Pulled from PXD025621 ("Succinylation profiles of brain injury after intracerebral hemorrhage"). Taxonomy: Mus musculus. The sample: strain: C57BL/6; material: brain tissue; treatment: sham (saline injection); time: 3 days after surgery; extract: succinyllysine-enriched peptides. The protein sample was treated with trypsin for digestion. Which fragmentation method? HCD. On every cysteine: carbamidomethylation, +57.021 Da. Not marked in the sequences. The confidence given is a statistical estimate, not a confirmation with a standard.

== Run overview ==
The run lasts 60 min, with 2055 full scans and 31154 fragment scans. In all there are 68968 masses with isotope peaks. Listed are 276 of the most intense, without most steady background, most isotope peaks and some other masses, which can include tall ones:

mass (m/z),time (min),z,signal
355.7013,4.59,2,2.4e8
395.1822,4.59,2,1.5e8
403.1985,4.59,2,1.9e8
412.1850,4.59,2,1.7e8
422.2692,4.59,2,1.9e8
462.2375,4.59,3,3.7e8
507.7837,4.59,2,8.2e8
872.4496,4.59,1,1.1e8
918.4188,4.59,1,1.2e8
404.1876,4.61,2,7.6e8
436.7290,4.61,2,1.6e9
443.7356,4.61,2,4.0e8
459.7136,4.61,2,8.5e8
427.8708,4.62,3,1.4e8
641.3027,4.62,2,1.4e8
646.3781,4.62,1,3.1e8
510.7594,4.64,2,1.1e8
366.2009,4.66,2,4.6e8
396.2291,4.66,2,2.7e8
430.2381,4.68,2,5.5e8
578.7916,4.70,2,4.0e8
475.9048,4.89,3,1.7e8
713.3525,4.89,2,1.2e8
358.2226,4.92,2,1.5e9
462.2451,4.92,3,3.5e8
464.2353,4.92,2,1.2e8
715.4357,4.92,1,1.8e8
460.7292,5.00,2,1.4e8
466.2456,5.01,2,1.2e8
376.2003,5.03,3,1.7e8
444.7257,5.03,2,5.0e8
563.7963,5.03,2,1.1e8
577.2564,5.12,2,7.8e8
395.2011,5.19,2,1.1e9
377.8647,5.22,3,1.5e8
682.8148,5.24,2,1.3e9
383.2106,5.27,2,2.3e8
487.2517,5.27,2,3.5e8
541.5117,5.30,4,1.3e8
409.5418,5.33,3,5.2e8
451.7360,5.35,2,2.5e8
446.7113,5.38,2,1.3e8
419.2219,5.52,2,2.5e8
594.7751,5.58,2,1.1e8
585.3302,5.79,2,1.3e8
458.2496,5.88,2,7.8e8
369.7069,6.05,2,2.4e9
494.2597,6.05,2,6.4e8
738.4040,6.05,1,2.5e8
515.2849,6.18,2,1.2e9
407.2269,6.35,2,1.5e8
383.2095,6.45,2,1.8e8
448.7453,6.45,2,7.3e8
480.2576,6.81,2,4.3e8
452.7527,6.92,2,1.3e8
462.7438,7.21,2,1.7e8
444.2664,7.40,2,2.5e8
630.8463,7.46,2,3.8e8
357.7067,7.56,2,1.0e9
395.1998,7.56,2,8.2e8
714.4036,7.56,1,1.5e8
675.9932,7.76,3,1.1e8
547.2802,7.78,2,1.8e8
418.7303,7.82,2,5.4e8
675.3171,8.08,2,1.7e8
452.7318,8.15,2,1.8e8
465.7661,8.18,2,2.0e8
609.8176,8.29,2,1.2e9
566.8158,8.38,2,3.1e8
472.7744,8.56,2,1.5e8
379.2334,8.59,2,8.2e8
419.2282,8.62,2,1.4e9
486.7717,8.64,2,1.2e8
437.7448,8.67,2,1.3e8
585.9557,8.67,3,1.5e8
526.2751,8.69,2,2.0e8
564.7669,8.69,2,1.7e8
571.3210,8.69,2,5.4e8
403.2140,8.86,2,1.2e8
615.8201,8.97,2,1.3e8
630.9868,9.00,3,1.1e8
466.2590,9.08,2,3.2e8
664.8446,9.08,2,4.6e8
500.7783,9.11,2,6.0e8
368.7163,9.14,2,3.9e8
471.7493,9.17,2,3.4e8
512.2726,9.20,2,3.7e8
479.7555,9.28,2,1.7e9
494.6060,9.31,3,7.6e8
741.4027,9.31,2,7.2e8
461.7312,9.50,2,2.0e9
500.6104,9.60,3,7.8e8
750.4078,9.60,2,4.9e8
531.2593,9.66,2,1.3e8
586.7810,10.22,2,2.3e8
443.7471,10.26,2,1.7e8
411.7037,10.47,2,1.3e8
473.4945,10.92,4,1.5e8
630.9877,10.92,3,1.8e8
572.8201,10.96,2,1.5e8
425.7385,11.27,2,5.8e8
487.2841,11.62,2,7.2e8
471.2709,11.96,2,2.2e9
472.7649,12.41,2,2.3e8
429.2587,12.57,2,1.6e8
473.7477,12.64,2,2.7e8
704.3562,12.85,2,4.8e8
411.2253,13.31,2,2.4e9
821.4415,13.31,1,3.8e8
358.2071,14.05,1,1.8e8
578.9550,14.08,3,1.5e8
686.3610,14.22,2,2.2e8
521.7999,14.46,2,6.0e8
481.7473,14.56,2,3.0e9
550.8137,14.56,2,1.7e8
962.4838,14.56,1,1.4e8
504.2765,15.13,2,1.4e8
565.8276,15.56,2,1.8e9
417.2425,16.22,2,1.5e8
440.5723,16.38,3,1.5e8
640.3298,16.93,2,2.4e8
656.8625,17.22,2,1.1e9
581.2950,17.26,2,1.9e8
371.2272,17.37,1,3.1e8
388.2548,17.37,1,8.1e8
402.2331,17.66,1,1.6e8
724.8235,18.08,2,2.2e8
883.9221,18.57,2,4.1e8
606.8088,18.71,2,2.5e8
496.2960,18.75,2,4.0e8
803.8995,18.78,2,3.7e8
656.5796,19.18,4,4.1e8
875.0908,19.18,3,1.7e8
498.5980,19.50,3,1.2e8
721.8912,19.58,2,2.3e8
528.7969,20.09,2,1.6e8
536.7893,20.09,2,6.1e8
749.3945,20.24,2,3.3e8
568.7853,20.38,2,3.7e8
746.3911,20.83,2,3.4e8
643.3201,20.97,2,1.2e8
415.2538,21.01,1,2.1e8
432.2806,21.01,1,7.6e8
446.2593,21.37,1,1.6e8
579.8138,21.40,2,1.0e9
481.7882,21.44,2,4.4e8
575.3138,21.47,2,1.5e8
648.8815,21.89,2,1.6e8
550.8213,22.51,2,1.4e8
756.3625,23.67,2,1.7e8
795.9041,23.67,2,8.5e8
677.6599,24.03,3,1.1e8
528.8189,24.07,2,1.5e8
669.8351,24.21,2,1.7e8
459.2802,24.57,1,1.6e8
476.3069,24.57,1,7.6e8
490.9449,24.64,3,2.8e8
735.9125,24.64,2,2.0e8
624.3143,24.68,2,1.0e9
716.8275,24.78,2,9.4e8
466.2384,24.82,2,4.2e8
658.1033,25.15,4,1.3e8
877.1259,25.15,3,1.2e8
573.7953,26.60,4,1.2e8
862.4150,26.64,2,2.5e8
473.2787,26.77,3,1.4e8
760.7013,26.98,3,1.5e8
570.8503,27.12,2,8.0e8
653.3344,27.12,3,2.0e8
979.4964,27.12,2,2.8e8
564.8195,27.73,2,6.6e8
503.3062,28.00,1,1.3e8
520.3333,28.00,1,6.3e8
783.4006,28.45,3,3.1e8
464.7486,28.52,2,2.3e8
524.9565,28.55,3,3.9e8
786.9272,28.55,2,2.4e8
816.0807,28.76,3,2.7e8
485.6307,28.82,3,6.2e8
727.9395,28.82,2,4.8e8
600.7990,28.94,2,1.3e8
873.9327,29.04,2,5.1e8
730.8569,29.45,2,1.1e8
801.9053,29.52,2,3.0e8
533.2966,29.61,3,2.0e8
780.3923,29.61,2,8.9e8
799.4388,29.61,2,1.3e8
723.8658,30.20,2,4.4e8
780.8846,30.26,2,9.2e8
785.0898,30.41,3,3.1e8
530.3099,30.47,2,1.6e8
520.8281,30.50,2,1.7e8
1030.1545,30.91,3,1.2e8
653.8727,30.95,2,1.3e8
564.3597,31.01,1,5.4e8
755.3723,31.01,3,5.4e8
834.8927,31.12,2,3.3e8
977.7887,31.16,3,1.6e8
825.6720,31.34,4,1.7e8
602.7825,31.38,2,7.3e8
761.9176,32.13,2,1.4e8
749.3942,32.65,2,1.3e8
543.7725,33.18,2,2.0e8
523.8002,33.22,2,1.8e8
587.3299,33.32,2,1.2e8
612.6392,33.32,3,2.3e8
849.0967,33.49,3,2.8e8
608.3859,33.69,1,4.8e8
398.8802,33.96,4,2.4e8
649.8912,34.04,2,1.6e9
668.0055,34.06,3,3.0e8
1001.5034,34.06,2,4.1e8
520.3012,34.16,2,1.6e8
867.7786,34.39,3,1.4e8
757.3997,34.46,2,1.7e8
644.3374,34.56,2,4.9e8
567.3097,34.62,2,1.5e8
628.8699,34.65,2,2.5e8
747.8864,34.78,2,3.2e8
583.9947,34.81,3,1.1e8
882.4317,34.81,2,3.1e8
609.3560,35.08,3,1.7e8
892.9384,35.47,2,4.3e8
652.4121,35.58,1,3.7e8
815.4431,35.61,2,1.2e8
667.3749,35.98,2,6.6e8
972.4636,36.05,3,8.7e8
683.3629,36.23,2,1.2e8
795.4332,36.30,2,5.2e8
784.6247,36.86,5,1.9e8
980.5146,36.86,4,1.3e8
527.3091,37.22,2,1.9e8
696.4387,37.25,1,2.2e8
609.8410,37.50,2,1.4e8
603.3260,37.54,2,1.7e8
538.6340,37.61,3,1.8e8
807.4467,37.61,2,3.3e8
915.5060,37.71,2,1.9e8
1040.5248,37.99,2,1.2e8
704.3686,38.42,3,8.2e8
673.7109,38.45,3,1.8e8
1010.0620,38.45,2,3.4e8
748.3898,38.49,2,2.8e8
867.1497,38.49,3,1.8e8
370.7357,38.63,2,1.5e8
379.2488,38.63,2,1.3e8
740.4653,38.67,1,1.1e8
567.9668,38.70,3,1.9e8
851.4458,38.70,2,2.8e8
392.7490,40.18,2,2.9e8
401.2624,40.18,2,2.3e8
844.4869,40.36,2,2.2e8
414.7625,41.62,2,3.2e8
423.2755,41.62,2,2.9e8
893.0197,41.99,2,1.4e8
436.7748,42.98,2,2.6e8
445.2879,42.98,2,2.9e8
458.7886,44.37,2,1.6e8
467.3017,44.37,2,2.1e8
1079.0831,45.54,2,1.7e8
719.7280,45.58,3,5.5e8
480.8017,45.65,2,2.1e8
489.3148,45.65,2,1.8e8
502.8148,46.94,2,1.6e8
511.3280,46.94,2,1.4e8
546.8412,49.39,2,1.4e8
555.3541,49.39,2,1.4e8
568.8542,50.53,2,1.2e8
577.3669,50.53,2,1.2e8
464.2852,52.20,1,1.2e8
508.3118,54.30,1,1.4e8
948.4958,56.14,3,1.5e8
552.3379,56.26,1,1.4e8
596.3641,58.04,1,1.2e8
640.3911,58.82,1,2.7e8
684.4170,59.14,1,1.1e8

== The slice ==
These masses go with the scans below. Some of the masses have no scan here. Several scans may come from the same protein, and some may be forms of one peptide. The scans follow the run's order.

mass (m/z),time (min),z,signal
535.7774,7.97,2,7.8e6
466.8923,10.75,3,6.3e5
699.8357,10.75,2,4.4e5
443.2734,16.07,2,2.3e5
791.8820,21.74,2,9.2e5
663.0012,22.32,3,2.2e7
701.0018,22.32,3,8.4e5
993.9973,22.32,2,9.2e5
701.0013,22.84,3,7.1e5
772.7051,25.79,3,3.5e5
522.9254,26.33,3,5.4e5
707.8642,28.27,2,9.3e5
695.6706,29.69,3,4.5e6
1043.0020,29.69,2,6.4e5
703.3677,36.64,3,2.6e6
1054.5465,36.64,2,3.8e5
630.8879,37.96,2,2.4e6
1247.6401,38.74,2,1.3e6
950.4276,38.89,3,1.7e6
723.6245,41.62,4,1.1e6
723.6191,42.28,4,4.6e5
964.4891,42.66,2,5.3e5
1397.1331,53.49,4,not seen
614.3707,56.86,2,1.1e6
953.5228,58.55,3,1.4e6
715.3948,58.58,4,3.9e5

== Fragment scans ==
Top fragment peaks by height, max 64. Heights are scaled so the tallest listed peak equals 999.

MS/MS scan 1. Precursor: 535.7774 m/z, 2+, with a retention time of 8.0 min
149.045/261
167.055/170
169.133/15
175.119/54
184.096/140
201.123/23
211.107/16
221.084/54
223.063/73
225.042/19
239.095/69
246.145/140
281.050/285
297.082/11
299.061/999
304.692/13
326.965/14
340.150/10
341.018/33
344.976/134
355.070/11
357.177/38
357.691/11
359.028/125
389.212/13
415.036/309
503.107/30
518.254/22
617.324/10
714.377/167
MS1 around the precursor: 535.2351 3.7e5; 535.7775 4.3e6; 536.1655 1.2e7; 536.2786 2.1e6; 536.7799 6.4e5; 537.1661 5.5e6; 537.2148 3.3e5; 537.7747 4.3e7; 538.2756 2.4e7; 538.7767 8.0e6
Marked peaks:
y1: 175.119
y3: 389.212
y4: 518.254
y5: 617.324
y6: 714.377
y6²⁺: 357.691
b2: 357.177
b2-NH3: 340.150
a1: 201.123
Potential peptides:
#1 K(succ)QPVEVDR (prob. 0.90)

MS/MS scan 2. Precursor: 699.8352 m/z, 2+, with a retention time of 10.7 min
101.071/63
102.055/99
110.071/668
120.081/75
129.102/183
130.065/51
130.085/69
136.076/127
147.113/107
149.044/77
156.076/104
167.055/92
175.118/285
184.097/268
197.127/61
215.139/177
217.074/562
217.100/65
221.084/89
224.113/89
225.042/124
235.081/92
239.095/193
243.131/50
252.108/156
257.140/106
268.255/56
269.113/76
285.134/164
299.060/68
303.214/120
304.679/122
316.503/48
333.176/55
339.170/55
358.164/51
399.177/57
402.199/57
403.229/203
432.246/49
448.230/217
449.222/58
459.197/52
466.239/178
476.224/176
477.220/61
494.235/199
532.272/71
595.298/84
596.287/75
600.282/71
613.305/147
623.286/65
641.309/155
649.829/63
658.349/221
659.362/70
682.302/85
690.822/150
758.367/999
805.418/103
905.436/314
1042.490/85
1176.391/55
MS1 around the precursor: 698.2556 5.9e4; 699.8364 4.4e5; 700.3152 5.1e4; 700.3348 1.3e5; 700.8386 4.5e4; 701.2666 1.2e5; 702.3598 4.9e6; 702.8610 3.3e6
Marked peaks:
y1: 175.118
y2: 403.229
y3: 532.272
y5: 758.367
y6: 905.436
y7: 1042.490
b2: 243.131
b4: 494.235
b5: 641.309
b3-H2O: 339.170
b4-H2O: 476.224
b5-H2O: 623.286
a1: 102.055
a2: 215.139
a4: 466.239
a5: 613.305
precursor-H2O²⁺: 690.822
internal NH-CO: 224.113
internal NH: 252.108
internal HF-CO: 257.140
internal HF: 285.134
internal NHF: 399.177
imm(H): 110.071
imm(F): 120.081
Potential peptides:
#1 ELNHFPEEK(succ)R (prob. 0.99)

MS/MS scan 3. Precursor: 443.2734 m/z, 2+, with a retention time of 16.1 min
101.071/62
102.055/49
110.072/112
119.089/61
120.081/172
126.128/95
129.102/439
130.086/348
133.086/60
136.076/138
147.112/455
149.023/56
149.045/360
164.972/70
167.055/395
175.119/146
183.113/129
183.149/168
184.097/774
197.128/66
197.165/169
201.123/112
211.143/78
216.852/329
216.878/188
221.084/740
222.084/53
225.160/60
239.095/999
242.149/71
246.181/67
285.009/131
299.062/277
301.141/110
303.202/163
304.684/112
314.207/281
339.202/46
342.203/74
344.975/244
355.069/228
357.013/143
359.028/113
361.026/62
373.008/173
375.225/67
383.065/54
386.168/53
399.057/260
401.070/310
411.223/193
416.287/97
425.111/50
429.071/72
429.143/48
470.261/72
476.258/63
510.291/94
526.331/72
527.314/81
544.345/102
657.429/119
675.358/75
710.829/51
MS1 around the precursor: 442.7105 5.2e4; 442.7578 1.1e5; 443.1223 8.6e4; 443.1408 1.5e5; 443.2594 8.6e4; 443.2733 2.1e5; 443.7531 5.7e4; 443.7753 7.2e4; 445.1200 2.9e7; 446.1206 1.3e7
Marked peaks:
y1: 147.112
y2: 246.181
y3: 303.202
y4: 416.287
y5: 544.345
y6: 657.429
b2: 342.203
b3: 470.261
y1-H2O: 129.102
y1-NH3: 130.086
y5-NH3: 527.314
a1: 201.123
a2: 314.207
imm(Q): 101.071
Potential peptides:
#1 K(succ)LQIGVK (prob. 0.99)

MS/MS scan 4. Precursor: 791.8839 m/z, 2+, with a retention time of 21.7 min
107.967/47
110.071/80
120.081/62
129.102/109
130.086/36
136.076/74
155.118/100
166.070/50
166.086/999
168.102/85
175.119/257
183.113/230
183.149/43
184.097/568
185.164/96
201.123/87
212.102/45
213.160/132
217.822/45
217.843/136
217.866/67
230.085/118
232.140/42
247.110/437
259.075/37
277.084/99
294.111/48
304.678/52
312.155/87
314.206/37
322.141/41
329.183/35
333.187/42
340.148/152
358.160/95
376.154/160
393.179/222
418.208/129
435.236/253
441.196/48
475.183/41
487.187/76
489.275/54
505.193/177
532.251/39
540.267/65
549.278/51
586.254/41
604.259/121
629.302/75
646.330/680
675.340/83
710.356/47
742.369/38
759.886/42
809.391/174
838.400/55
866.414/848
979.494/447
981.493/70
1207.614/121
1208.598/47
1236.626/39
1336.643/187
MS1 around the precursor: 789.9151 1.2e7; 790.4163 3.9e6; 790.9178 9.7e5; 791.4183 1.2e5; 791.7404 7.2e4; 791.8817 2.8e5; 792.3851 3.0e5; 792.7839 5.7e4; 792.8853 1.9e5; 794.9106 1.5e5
Marked peaks:
y1: 175.119
y3: 435.236
y4: 549.278
y5: 646.330
y6: 809.391
y7: 866.414
y8: 979.494
y9: 1207.614
y10: 1336.643
b2: 247.110
b3: 376.154
b4: 604.259
y3-NH3: 418.208
y4-NH3: 532.251
y5-NH3: 629.302
b2-CH4SO: 183.113
b3-CH4SO: 312.155
b4-CH4SO: 540.267
b4-H2O: 586.254
precursor-CH4SO²⁺: 759.886
internal PN: 212.102
internal M(ox)E-H2O: 259.075
internal M(ox)E: 277.084
internal EK(succ)-H2O: 340.148
internal EK(succ): 358.160
internal M(ox)EK(succ)-H2O: 487.187
internal M(ox)EK(succ): 505.193
imm(Y): 136.076
Potential peptides:
#1 VM(ox)EK(succ)LGYPNPYR (prob. 0.99)

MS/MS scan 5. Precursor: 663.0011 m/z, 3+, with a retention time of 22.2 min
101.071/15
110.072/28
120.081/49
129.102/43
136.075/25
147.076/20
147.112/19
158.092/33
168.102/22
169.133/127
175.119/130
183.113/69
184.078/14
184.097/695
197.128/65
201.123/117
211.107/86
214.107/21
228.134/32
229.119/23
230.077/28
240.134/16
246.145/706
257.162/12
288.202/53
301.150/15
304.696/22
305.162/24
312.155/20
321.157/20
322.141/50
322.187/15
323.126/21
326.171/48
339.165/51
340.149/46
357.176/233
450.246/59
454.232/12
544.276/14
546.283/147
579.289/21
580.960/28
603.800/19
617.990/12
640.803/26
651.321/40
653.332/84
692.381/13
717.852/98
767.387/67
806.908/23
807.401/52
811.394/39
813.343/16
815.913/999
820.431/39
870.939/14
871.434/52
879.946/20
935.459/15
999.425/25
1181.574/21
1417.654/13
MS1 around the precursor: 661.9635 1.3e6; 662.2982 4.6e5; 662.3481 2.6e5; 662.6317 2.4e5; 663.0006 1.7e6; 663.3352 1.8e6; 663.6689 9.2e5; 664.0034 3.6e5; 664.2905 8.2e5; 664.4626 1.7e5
Against scan 1, the neutral mass is about 916.44 Da heavier. The peaks in common include that scan's b2 and y1. Moved by the same mass, divided by the ion's charge: that scan's y6²⁺ to 815.913 (y13²⁺ here).
Marked peaks:
y1: 175.119
y2: 322.187
y3: 450.246
y4: 579.289
y6: 820.431
y7: 935.459
y8²⁺: 546.283
y9²⁺: 603.800
y10²⁺: 653.332
y11²⁺: 717.852
y12²⁺: 767.387
y13²⁺: 815.913
y13³⁺: 544.276
y14²⁺: 879.946
b2: 357.176
b3: 454.232
y1-NH3: 158.092
y2-NH3: 305.162
y13-H2O²⁺: 806.908
y13-NH3²⁺: 807.401
y14-H2O²⁺: 870.939
y14-NH3²⁺: 871.434
b2-H2O: 339.165
b2-NH3: 340.149
a1: 201.123
internal PV-CO: 169.133
internal PV: 197.128
internal VE-H2O: 211.107
internal VE: 229.119
internal PVE: 326.171
imm(Q): 101.071
imm(F): 120.081
Potential peptides:
#1 K(succ)QPVEVDRDQLEQFR (prob. 0.99)

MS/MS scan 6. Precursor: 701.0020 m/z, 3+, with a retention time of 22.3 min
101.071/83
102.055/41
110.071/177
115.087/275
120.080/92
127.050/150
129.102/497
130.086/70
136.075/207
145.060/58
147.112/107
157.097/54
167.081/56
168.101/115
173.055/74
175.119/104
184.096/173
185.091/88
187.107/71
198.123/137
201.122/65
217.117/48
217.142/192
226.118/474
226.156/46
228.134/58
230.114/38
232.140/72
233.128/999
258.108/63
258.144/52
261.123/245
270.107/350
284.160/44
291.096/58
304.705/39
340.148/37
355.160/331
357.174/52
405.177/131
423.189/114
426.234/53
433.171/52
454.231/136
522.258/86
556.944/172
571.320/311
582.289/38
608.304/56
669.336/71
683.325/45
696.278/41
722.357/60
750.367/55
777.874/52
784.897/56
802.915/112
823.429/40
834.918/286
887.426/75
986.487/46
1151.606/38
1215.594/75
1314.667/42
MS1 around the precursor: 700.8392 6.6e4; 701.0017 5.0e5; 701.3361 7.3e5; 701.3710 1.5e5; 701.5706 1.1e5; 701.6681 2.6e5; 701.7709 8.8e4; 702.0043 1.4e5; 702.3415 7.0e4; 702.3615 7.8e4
Marked peaks:
y1: 147.112
y3: 423.189
y4: 522.258
y5: 750.367
y6: 887.426
y7: 986.487
y10: 1215.594
y10²⁺: 608.304
y11: 1314.667
y12²⁺: 722.357
y14²⁺: 834.918
b2: 173.055
b3: 270.107
b4: 433.171
y1-H2O: 129.102
y1-NH3: 130.086
y2-H2O: 258.144
y3-H2O: 405.177
y6-CH4SO: 823.429
y10-CH4SO: 1151.606
y13-NH3²⁺: 777.874
y14-CH4SO²⁺: 802.915
a2: 145.060
internal VGA: 228.134
internal GAT: 230.114
internal PQE: 355.160
internal QEV: 357.174
internal PQEV: 454.231
internal PQEVGA: 582.289
imm(Q): 101.071
imm(E): 102.055
imm(H): 110.071
imm(Y): 136.075
Potential peptides:
#1 GDPYPQEVGATVHK(succ)VM(ox)EK (prob. 0.99)

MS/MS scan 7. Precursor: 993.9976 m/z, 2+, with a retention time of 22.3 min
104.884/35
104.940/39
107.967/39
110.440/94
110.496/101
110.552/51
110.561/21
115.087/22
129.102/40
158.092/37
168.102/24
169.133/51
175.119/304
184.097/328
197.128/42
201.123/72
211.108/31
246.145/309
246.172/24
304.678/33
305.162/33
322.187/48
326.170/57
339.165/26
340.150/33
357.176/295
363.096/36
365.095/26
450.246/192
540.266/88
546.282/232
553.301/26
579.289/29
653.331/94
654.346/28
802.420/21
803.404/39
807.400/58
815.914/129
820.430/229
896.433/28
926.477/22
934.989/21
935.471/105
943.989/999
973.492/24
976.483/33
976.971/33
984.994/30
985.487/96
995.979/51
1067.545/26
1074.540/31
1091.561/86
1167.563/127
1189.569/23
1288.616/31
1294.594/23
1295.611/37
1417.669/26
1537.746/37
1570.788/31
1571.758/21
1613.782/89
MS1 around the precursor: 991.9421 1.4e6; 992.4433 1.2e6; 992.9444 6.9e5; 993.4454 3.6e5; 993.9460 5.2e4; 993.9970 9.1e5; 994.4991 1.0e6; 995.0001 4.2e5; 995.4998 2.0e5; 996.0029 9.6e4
Same neutral mass as scan 5, at another charge and at about the same time. Recurring here: that scan's y1, y2, y3, y4, y6, y8²⁺, y10²⁺ and y13²⁺.
Marked peaks:
y1: 175.119
y2: 322.187
y3: 450.246
y4: 579.289
y6: 820.430
y8: 1091.561
y8²⁺: 546.282
y10²⁺: 653.331
y13²⁺: 815.914
b2: 357.176
b4: 553.301
b7: 896.433
b9: 1167.563
b10: 1295.611
b12: 1537.746
y1-NH3: 158.092
y2-NH3: 305.162
y6-H2O: 802.420
y6-NH3: 803.404
y8-NH3: 1074.540
y9-NH3: 1189.569
y10-NH3: 1288.616
y11-NH3: 1417.669
y13-NH3: 1613.782
y13-NH3²⁺: 807.400
b2-H2O: 339.165
b2-NH3: 340.150
a1: 201.123
precursor-H2O²⁺: 984.994
precursor-NH3²⁺: 985.487
internal PV-CO: 169.133
internal PV: 197.128
internal PVE: 326.170
internal PVEVD: 540.266
Potential peptides:
#1 K(succ)QPVEVDRDQLEQFR (prob. 0.99)

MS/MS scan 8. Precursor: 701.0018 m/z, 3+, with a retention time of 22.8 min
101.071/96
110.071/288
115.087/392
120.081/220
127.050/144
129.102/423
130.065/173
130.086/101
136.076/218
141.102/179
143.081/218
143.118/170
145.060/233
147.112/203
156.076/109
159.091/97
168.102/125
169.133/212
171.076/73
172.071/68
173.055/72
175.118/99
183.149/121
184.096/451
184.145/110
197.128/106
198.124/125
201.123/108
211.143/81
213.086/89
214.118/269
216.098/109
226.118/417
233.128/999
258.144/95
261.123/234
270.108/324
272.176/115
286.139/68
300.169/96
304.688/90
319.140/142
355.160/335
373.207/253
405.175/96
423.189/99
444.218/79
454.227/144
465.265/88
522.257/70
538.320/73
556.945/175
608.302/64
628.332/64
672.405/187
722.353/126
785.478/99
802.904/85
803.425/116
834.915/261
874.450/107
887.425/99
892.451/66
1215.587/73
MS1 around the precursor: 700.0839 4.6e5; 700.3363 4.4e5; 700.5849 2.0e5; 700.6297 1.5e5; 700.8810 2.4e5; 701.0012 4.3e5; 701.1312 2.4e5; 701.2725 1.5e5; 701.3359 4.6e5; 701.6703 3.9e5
The same precursor as scan 6. The peaks in common include that scan's y1, y3, y4, y6, y10, y10²⁺, y12²⁺ and y14²⁺.
Marked peaks:
y1: 147.112
y3: 423.189
y4: 522.257
y6: 887.425
y6²⁺: 444.218
y10: 1215.587
y10²⁺: 608.302
y12²⁺: 722.353
y14²⁺: 834.915
b2: 173.055
b3: 270.108
y1-H2O: 129.102
y1-NH3: 130.086
y2-H2O: 258.144
y3-H2O: 405.175
a2: 145.060
internal EVG: 286.139
internal PQE: 355.160
internal PQEV: 454.227
imm(Q): 101.071
imm(H): 110.071
imm(Y): 136.076
Potential peptides:
#1 GDPYPQEVGATVHK(succ)VM(ox)EK (prob. 0.99)

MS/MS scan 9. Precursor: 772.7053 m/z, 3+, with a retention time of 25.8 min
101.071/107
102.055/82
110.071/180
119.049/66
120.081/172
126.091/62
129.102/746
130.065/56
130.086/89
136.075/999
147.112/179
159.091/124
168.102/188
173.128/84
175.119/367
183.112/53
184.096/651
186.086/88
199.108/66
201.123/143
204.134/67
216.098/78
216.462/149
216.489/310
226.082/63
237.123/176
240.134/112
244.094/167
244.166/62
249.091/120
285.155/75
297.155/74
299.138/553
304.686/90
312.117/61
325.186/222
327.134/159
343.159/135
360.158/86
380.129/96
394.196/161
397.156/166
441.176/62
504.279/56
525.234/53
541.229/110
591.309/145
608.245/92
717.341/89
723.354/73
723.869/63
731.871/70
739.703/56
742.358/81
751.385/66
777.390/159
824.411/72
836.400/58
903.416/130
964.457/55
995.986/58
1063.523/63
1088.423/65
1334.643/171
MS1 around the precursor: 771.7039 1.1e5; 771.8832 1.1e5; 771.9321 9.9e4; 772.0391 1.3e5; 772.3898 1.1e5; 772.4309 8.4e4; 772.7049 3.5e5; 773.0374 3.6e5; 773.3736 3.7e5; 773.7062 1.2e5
Marked peaks:
y1: 175.119
y4: 504.279
y5: 591.309
y6: 777.390
y10: 1334.643
y11²⁺: 731.871
y13²⁺: 824.411
b2: 327.134
b3: 441.176
y11-NH3²⁺: 723.354
b8-H2O: 964.457
a2: 299.138
internal VGQ: 285.155
internal NEV: 343.159
imm(Q): 101.071
imm(E): 102.055
imm(Y): 136.075
imm(W): 159.091
Potential peptides:
#1 YYNEVGQKPTMK(succ)WSTIDR (prob. 0.95)

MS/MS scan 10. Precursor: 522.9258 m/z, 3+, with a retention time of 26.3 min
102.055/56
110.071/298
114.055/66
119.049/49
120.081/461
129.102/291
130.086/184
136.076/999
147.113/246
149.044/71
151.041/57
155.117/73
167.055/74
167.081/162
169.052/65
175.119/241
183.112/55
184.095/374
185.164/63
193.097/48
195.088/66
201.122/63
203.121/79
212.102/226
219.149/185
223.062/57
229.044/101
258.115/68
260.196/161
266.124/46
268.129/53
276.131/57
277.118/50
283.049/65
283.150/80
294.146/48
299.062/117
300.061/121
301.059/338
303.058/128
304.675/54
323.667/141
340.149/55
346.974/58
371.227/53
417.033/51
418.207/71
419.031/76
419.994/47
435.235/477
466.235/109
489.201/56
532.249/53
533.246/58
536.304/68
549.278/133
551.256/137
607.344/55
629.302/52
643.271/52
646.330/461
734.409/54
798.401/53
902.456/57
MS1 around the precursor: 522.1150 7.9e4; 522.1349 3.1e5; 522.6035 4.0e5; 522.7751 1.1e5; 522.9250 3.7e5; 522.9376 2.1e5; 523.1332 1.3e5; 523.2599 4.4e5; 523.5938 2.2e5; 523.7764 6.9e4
Relative to scan 4, this peptide measures about 16.00 Da lighter. Recurring here: that scan's y1, y3, y4 and y5.
Marked peaks:
y1: 175.119
y3: 435.235
y4: 549.278
y5: 646.330
y5²⁺: 323.667
y3-NH3: 418.207
y4-NH3: 532.249
y5-NH3: 629.302
a2: 203.121
internal MEK(succ): 489.201
imm(E): 102.055
imm(Y): 136.076
Potential peptides:
#1 VMEK(succ)LGYPNPYR (prob. 0.90)

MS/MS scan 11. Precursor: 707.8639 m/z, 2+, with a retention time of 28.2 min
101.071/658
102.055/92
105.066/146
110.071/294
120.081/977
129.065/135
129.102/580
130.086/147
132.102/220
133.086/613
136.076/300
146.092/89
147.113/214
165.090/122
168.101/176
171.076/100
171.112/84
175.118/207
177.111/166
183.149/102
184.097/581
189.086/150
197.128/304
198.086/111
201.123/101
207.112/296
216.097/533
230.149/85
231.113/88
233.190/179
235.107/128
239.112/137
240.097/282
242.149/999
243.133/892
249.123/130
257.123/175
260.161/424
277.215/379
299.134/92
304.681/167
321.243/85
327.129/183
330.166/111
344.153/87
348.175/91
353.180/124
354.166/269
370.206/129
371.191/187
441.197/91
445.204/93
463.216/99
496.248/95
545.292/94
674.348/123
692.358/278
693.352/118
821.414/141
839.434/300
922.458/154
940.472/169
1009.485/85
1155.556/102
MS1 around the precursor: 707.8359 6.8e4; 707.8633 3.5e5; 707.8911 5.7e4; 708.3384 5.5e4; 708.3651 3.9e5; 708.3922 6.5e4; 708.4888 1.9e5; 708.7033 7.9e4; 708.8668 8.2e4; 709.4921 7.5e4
Marked peaks:
y1: 132.102
y2: 260.161
b2: 230.149
b4: 545.292
b5: 692.358
b6: 839.434
b7: 940.472
b9: 1155.556
y2-H2O: 242.149
y2-NH3: 243.133
y3-H2O: 370.206
y3-NH3: 371.191
b5-H2O: 674.348
b6-H2O: 821.414
b7-H2O: 922.458
b8-H2O: 1009.485
internal SQQ: 344.153
internal TSQQ: 445.204
internal K(succ)SF: 463.216
imm(Q): 101.071
imm(F): 120.081
Potential peptides:
#1 KTK(succ)SFFTSQQL (prob. 0.98)

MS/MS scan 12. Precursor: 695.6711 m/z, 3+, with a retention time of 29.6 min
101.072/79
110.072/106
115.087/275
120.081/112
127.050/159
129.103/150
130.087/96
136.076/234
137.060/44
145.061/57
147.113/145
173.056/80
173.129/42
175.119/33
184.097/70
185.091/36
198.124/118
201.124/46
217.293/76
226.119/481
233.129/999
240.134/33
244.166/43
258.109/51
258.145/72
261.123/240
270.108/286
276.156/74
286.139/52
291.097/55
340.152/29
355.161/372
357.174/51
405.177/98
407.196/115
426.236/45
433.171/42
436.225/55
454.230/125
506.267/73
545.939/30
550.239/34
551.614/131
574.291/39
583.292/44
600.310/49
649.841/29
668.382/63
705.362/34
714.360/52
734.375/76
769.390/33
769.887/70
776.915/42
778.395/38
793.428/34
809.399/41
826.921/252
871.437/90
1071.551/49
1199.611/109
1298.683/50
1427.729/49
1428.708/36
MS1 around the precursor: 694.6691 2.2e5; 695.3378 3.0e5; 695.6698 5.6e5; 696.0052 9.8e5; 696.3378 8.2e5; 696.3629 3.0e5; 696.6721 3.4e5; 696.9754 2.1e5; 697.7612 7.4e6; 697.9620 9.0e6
Against scan 8, this peptide measures about 15.99 Da lighter. The peaks in common include that scan's b2, b3 and y1. Shifted by that mass, divided by the ion's charge: that scan's y3 to 407.196, y4 to 506.267, y6 to 871.437, y6²⁺ to 436.225, y10 to 1199.611.
Marked peaks:
y1: 147.113
y2: 276.156
y3: 407.196
y4: 506.267
y5: 734.375
y6: 871.437
y6²⁺: 436.225
y8: 1071.551
y10: 1199.611
y10²⁺: 600.310
y11: 1298.683
y11²⁺: 649.841
y12: 1427.729
y12²⁺: 714.360
y13²⁺: 778.395
y14²⁺: 826.921
b2: 173.056
b3: 270.108
b4: 433.171
y1-H2O: 129.103
y1-NH3: 130.087
y2-H2O: 258.145
y12-H2O²⁺: 705.362
y13-H2O²⁺: 769.390
y13-NH3²⁺: 769.887
a2: 145.061
a4: 405.177
internal EVG: 286.139
internal PQE: 355.161
internal PQEV: 454.230
imm(Q): 101.072
imm(H): 110.072
imm(Y): 136.076
Potential peptides:
#1 GDPYPQEVGATVHK(succ)VMEK (prob. 0.99)

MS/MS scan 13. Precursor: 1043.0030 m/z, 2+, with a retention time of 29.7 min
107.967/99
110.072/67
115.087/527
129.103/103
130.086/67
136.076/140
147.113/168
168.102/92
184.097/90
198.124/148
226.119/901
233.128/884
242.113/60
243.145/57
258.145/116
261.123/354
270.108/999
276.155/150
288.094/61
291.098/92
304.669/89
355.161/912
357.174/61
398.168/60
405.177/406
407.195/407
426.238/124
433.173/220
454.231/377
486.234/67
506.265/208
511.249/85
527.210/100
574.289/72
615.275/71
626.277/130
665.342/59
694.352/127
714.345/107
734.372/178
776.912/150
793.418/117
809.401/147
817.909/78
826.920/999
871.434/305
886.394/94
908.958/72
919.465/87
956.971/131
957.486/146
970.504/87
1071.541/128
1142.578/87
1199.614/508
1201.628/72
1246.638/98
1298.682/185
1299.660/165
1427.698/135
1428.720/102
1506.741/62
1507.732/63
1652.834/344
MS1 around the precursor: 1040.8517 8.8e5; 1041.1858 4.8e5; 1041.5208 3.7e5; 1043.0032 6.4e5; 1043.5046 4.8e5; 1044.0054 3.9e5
Same neutral mass as scan 12, at another charge and at about the same time. Shared peaks include that scan's y3, y4, y5, y6, y8, y10, y11 and y14²⁺.
Marked peaks:
y1: 147.113
y2: 276.155
y3: 407.195
y4: 506.265
y5: 734.372
y6: 871.434
y7: 970.504
y8: 1071.541
y9: 1142.578
y10: 1199.614
y11: 1298.682
y14: 1652.834
y14²⁺: 826.920
y16²⁺: 956.971
b3: 270.108
b4: 433.173
b8: 886.394
y1-H2O: 129.103
y1-NH3: 130.086
y2-H2O: 258.145
y14-H2O²⁺: 817.909
a3: 242.113
a4: 405.177
internal PQ-CO: 198.124
internal PQ: 226.119
internal PY-CO: 233.128
internal PY: 261.123
internal PQE: 355.161
internal QEV: 357.174
internal PQEV: 454.231
internal PYPQ: 486.234
internal PQEVG: 511.249
internal PYPQE: 615.275
internal PYPQEV: 714.345
imm(H): 110.072
imm(Y): 136.076
Potential peptides:
#1 GDPYPQEVGATVHK(succ)VMEK (prob. 0.99)

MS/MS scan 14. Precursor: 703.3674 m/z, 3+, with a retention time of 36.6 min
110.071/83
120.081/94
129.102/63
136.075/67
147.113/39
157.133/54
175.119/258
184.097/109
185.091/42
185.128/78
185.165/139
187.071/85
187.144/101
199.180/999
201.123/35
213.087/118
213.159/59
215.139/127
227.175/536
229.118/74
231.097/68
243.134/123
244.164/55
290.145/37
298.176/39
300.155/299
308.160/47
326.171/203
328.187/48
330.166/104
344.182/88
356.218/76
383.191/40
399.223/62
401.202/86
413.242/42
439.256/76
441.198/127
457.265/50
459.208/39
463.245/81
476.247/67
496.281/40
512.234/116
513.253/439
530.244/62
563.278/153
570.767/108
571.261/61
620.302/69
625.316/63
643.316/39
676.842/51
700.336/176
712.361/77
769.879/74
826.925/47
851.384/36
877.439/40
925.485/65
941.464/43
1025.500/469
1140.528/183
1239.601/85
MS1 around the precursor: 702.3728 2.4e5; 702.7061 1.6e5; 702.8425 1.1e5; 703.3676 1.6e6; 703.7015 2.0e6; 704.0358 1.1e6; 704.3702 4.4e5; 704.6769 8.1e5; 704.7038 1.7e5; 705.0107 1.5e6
Marked peaks:
y1: 175.119
y2: 290.145
y4: 476.247
y5: 563.278
y6: 700.336
y8: 1025.500
y8²⁺: 513.253
y9: 1140.528
y9²⁺: 570.767
y10: 1239.601
y10²⁺: 620.302
y11²⁺: 676.842
y12²⁺: 712.361
y13²⁺: 769.879
y16²⁺: 941.464
b2: 227.175
b3: 356.218
b4: 457.265
b4-H2O: 439.256
a2: 199.180
internal AL-CO: 157.133
internal DP-CO: 185.091
internal AL: 185.128
internal LV-CO: 185.165
internal DA: 187.071
internal TL-CO: 187.144
internal LD-CO: 201.123
internal DP: 213.087
internal LV: 213.159
internal TL: 215.139
internal LD: 229.118
internal ET: 231.097
internal LE: 243.134
internal PK(succ)-CO: 298.176
internal LDA: 300.155
internal PK(succ): 326.171
internal LVD: 328.187
internal TLD: 330.166
internal LET: 344.182
internal DALV: 399.223
internal TLDA: 401.202
internal LDAL: 413.242
internal DPK(succ): 441.198
internal ETLD: 459.208
imm(H): 110.071
Potential peptides:
#1 ILETLDALVDPK(succ)HSSVDR (prob. 0.90)

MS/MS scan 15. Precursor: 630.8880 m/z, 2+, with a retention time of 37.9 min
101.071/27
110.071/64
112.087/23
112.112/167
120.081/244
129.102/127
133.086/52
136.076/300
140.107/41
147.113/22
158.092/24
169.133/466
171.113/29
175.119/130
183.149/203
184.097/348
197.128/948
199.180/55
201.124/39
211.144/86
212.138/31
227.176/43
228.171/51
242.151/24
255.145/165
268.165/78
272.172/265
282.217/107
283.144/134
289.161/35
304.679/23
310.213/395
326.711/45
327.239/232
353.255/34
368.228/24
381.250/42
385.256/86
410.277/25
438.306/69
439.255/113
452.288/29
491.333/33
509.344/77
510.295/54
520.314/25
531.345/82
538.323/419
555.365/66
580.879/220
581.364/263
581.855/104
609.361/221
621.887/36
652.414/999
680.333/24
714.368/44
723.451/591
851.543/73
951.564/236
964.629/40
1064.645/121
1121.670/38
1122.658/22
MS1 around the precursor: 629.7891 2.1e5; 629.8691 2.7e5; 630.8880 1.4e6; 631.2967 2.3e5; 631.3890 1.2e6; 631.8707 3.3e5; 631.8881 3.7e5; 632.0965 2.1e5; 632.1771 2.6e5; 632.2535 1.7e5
Marked peaks: nothing assigned
Potential peptides: no peptide assigned

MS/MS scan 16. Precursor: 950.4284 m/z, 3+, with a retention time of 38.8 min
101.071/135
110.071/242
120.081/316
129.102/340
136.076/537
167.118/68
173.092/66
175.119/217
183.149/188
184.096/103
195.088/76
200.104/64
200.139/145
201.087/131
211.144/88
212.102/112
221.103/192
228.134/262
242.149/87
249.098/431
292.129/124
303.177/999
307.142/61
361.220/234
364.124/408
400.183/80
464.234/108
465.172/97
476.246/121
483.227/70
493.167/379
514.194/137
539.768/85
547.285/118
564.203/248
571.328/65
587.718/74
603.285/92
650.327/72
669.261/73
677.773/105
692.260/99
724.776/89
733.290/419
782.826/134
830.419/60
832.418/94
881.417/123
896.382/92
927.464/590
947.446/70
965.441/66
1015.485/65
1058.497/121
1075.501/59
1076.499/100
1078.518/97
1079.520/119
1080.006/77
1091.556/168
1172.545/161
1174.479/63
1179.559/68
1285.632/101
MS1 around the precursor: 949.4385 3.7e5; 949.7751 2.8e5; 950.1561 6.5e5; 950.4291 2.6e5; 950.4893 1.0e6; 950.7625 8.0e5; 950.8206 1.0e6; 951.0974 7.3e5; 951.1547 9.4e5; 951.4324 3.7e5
Marked peaks: nothing assigned
Potential peptides: not identified

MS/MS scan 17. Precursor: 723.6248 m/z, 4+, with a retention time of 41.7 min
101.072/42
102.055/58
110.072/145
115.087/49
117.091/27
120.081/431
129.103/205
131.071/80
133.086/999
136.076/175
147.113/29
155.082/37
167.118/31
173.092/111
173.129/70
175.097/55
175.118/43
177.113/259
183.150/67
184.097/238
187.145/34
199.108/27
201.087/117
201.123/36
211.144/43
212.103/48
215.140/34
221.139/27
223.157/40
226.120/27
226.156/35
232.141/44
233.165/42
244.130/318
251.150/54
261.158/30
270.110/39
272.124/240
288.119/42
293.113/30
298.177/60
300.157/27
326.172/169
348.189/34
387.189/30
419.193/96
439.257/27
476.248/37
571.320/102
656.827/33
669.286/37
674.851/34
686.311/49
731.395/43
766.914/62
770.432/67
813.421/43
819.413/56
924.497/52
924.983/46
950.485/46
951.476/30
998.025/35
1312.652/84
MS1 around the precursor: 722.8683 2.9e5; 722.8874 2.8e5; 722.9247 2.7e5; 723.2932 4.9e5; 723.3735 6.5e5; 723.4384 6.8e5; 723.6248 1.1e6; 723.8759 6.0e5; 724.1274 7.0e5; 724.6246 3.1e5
Marked peaks:
y1: 147.113
y2: 261.158
y3: 348.189
y4: 476.248
y7: 813.421
y8: 950.485
y12²⁺: 674.851
y13²⁺: 731.395
y14²⁺: 766.914
y16²⁺: 924.497
y17²⁺: 998.025
b2: 201.087
b3: 288.119
b7: 686.311
y1-H2O: 129.103
y2-NH3: 244.130
y5-H2O: 571.320
b3-H2O: 270.110
b7-NH3: 669.286
a2: 173.092
internal LAD: 300.157
internal SK(succ)A: 387.189
imm(Q): 101.072
imm(E): 102.055
imm(H): 110.072
imm(F): 120.081
Potential peptides:
#1 AESLNGNPLFSK(succ)ALADLVHSHIQSNK with an M+1 precursor (prob. 0.90)

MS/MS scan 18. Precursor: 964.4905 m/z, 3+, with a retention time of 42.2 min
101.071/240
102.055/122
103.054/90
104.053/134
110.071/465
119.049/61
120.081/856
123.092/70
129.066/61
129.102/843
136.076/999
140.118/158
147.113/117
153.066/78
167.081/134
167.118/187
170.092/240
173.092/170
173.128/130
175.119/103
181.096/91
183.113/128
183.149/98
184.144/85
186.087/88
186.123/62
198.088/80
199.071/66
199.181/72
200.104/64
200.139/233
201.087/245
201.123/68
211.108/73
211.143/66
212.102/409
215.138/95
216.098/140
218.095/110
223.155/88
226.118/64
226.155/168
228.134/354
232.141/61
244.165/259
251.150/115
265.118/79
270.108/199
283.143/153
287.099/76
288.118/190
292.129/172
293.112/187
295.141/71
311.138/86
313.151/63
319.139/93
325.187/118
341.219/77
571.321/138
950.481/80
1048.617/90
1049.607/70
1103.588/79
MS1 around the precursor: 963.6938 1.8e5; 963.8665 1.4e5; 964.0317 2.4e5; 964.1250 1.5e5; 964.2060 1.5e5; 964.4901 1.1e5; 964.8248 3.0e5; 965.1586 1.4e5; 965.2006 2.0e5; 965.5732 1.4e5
Marked peaks: nothing assigned
Potential peptides: none found

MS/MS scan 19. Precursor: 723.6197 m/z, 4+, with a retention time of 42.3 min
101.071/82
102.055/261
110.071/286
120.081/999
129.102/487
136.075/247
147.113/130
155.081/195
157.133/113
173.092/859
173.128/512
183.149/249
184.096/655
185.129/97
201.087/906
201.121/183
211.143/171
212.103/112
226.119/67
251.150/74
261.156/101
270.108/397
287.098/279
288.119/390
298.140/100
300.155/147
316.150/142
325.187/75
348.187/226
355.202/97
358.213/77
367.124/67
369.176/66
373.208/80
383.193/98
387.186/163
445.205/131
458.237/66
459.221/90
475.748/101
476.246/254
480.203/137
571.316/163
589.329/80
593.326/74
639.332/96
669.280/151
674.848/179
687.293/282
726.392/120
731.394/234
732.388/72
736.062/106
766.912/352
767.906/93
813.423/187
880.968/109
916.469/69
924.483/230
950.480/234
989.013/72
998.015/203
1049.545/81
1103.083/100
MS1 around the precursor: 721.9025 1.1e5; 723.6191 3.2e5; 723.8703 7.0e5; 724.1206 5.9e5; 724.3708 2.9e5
Marked peaks:
y1: 147.113
y2: 261.156
y3: 348.187
y4: 476.246
y5: 589.329
y6: 726.392
y7: 813.423
y8: 950.480
y8²⁺: 475.748
y9: 1049.545
y11²⁺: 639.332
y12²⁺: 674.848
y13²⁺: 731.394
y14²⁺: 766.912
y15²⁺: 880.968
y16²⁺: 924.483
y17²⁺: 998.015
y19²⁺: 1103.083
b2: 201.087
b3: 288.119
b7: 687.293
y1-H2O: 129.102
y4-H2O: 458.237
y4-NH3: 459.221
y5-H2O: 571.316
y17-H2O²⁺: 989.013
b3-H2O: 270.108
b4-H2O: 383.193
b7-H2O: 669.280
a2: 173.092
internal AL-CO: 157.133
internal PL-CO: 183.149
internal AL: 185.129
internal PL: 211.143
internal NP: 212.103
internal HI: 251.150
internal N(deam)GN: 287.098
internal SK(succ)-H2O: 298.140
internal K(succ)A: 300.155
internal SK(succ): 316.150
internal NPL: 325.187
internal PLF: 358.213
internal SK(succ)A-H2O: 369.176
internal SK(succ)A: 387.186
imm(Q): 101.071
imm(E): 102.055
imm(H): 110.071
imm(F): 120.081
Potential peptides:
#1 AESLN(deam)GNPLFSK(succ)ALADLVHSHIQSNK (prob. 0.65)
#2 AESLNGN(deam)PLFSK(succ)ALADLVHSHIQSNK (prob. 0.25)

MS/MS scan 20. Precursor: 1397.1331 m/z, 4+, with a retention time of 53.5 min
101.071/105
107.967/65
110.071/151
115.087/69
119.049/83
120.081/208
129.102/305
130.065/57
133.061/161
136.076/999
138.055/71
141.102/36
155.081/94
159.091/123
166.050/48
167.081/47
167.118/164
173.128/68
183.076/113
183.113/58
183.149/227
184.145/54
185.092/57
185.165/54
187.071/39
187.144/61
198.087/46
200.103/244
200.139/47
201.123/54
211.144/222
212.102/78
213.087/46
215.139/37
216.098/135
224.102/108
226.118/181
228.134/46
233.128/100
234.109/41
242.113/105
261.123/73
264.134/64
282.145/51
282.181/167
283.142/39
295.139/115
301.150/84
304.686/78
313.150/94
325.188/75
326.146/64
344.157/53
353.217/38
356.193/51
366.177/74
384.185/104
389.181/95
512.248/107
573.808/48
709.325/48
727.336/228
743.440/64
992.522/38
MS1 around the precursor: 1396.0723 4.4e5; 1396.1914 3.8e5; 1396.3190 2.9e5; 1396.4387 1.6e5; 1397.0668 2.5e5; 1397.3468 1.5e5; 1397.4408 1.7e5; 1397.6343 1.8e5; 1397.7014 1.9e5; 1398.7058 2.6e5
Marked peaks: nothing assigned
Potential peptides: unassigned

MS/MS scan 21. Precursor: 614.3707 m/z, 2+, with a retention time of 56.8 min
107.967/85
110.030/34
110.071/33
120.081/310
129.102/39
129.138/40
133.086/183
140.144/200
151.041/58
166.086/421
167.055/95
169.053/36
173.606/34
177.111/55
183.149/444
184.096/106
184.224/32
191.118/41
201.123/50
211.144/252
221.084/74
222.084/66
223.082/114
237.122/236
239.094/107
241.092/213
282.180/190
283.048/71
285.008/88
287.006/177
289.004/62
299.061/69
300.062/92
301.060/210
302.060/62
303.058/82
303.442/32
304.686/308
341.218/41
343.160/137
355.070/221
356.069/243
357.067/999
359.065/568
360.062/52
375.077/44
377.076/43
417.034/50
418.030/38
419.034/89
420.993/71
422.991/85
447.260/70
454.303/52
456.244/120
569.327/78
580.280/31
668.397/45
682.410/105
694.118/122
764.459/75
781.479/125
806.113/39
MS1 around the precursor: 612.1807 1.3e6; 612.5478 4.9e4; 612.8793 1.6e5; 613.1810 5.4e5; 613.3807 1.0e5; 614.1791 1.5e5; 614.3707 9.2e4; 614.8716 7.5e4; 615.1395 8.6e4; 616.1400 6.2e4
Marked peaks:
y1: 166.086
y2: 237.122
y4: 447.260
b2: 343.160
b3: 456.244
b4: 569.327
b5: 682.410
b6: 781.479
b6-NH3: 764.459
a1: 201.123
internal PIA: 282.180
internal NIL: 341.218
internal NILL: 454.303
imm(F): 120.081
Potential peptides:
#1 K(succ)NILLVPIAF (prob. 0.90)

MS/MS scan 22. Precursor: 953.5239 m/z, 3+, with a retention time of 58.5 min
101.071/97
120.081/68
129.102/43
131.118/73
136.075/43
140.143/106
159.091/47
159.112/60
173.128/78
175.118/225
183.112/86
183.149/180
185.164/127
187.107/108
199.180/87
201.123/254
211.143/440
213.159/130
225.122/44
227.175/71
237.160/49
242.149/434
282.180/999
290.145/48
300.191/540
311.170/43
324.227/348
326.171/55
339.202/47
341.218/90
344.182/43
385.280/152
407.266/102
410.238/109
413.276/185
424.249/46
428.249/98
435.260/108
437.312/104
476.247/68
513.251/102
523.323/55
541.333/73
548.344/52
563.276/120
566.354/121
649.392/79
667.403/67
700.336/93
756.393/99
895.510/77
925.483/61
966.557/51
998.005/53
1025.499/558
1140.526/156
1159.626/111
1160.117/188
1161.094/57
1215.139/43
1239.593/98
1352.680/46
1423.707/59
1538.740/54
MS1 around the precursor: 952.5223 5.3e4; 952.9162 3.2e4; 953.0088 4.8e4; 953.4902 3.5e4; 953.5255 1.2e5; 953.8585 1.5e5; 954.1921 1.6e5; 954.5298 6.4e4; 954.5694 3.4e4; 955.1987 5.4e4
Relative to scan 14, the neutral mass is about 750.47 Da heavier. Recurring here: scan 14's y2, y4, y5, y6, y8, y8²⁺, y9 and y10.
Marked peaks:
y1: 175.118
y2: 290.145
y4: 476.247
y5: 563.276
y6: 700.336
y8: 1025.499
y8²⁺: 513.251
y9: 1140.526
y10: 1239.593
y11: 1352.680
y12: 1423.707
y13: 1538.740
y17²⁺: 998.005
b2: 201.123
b3: 300.191
b4: 413.276
b5: 541.333
y21-NH3²⁺: 1215.139
b2-H2O: 183.112
b3-H2O: 282.180
b5-H2O: 523.323
a2: 173.128
a4: 385.280
internal SV-CO: 159.112
internal PL-CO: 183.149
internal VL-CO: 185.164
internal SV: 187.107
internal LI-CO: 199.180
internal PL: 211.143
internal VL: 213.159
internal LI: 227.175
internal LQ: 242.149
internal PLI: 324.227
internal PK(succ): 326.171
internal LQP: 339.202
internal VLQ: 341.218
internal LET: 344.182
internal SVLQ: 428.249
internal PLIL: 437.312
internal PLILE: 566.354
internal PLILET: 667.403
imm(Q): 101.071
Potential peptides:
#1 LSVLQPLILETLDALVDPK(succ)HSSVDR (prob. 0.99)

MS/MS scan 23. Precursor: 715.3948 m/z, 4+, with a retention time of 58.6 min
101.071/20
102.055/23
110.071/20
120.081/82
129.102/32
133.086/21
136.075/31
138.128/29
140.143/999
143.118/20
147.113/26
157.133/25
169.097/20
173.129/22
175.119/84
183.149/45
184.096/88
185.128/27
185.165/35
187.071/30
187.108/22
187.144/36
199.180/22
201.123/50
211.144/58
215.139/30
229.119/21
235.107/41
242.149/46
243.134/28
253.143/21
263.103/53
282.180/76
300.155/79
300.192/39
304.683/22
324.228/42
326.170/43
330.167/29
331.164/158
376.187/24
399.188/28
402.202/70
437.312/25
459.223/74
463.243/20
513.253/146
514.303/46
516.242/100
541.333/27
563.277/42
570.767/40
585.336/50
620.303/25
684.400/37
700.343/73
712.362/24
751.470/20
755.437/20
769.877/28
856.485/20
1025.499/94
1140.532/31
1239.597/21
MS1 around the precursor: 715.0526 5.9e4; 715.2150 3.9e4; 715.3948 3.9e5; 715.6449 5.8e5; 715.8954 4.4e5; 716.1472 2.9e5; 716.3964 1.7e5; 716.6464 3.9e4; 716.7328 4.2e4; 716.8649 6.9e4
The same neutral mass as scan 22, at another charge and at about the same time. Recurring here: that scan's b5, y1, y5, y6, y8, y8²⁺, y9 and y10.
Marked peaks:
y1: 175.119
y5: 563.277
y6: 700.343
y8: 1025.499
y8²⁺: 513.253
y9: 1140.532
y9²⁺: 570.767
y10: 1239.597
y10²⁺: 620.303
y12²⁺: 712.362
y13²⁺: 769.877
b2: 201.123
b3: 300.192
b5: 541.333
b7: 751.470
y4-NH3: 459.223
b3-H2O: 282.180
a2: 173.129
internal LDA: 300.155
internal PLI: 324.228
internal TLD: 330.167
internal PLIL: 437.312
imm(Q): 101.071
imm(E): 102.055
imm(H): 110.071
Potential peptides:
#1 LSVLQPLILETLDALVDPK(succ)HSSVDR (prob. 0.99)

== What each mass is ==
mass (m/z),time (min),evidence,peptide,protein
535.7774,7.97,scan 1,K(succ)QPVEVDR,Ca5b
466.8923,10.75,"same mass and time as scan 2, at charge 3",ELNHFPEEK(succ)R,Fech
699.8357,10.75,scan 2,ELNHFPEEK(succ)R,Fech
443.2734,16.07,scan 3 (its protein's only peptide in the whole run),K(succ)LQIGVK,Fkbp2 (rests on one peptide)
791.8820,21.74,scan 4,VM(ox)EK(succ)LGYPNPYR,Fech
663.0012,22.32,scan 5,K(succ)QPVEVDRDQLEQFR,Ca5b
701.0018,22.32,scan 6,GDPYPQEVGATVHK(succ)VM(ox)EK,Fech
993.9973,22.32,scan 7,K(succ)QPVEVDRDQLEQFR,Ca5b
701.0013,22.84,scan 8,GDPYPQEVGATVHK(succ)VM(ox)EK,Fech
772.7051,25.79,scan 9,YYNEVGQKPTMK(succ)WSTIDR,Fech
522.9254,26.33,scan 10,VMEK(succ)LGYPNPYR,Fech
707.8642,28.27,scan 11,KTK(succ)SFFTSQQL,Fech
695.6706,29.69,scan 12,GDPYPQEVGATVHK(succ)VMEK,Fech
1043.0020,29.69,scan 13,GDPYPQEVGATVHK(succ)VMEK,Fech
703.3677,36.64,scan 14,ILETLDALVDPK(succ)HSSVDR,Mrs2
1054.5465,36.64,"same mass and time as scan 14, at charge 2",ILETLDALVDPK(succ)HSSVDR,Mrs2
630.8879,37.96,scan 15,unlabelled,-
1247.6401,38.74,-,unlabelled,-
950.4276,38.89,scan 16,unlabelled,-
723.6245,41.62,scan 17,AESLNGNPLFSK(succ)ALADLVHSHIQSNK with an M+1 precursor,Fech
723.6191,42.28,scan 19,AESLN(deam)GNPLFSK(succ)ALADLVHSHIQSNK (uncertain),Fech
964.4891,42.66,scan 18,unlabelled,-
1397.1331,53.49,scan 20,unlabelled,-
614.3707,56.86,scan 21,K(succ)NILLVPIAF,Fech
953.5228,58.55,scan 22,LSVLQPLILETLDALVDPK(succ)HSSVDR,Mrs2
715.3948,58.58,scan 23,LSVLQPLILETLDALVDPK(succ)HSSVDR,Mrs2

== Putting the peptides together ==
- Scans 1, 5 and 7: 2 peptides of Carbonic anhydrase 5B, mitochondrial (Ca5b, Q9QZA0). These scans cover residues 249-263 of its 317 residues.
- Scans 2, 4, 6, 8, 9, 10, 11, 12, 13, 17, 19 and 21: 7 peptides of Ferrochelatase, mitochondrial (Fech, P22315). These scans cover residues 208-225, 243-252, 272-297, 327-336, 367-392 and 412-422 of its 422 residues.
- Scans 14, 22 and 23: 2 peptides of Magnesium transporter MRS2 homolog, mitochondrial (Mrs2, Q5NCE8). These scans cover residues 195-219 of its 434 residues.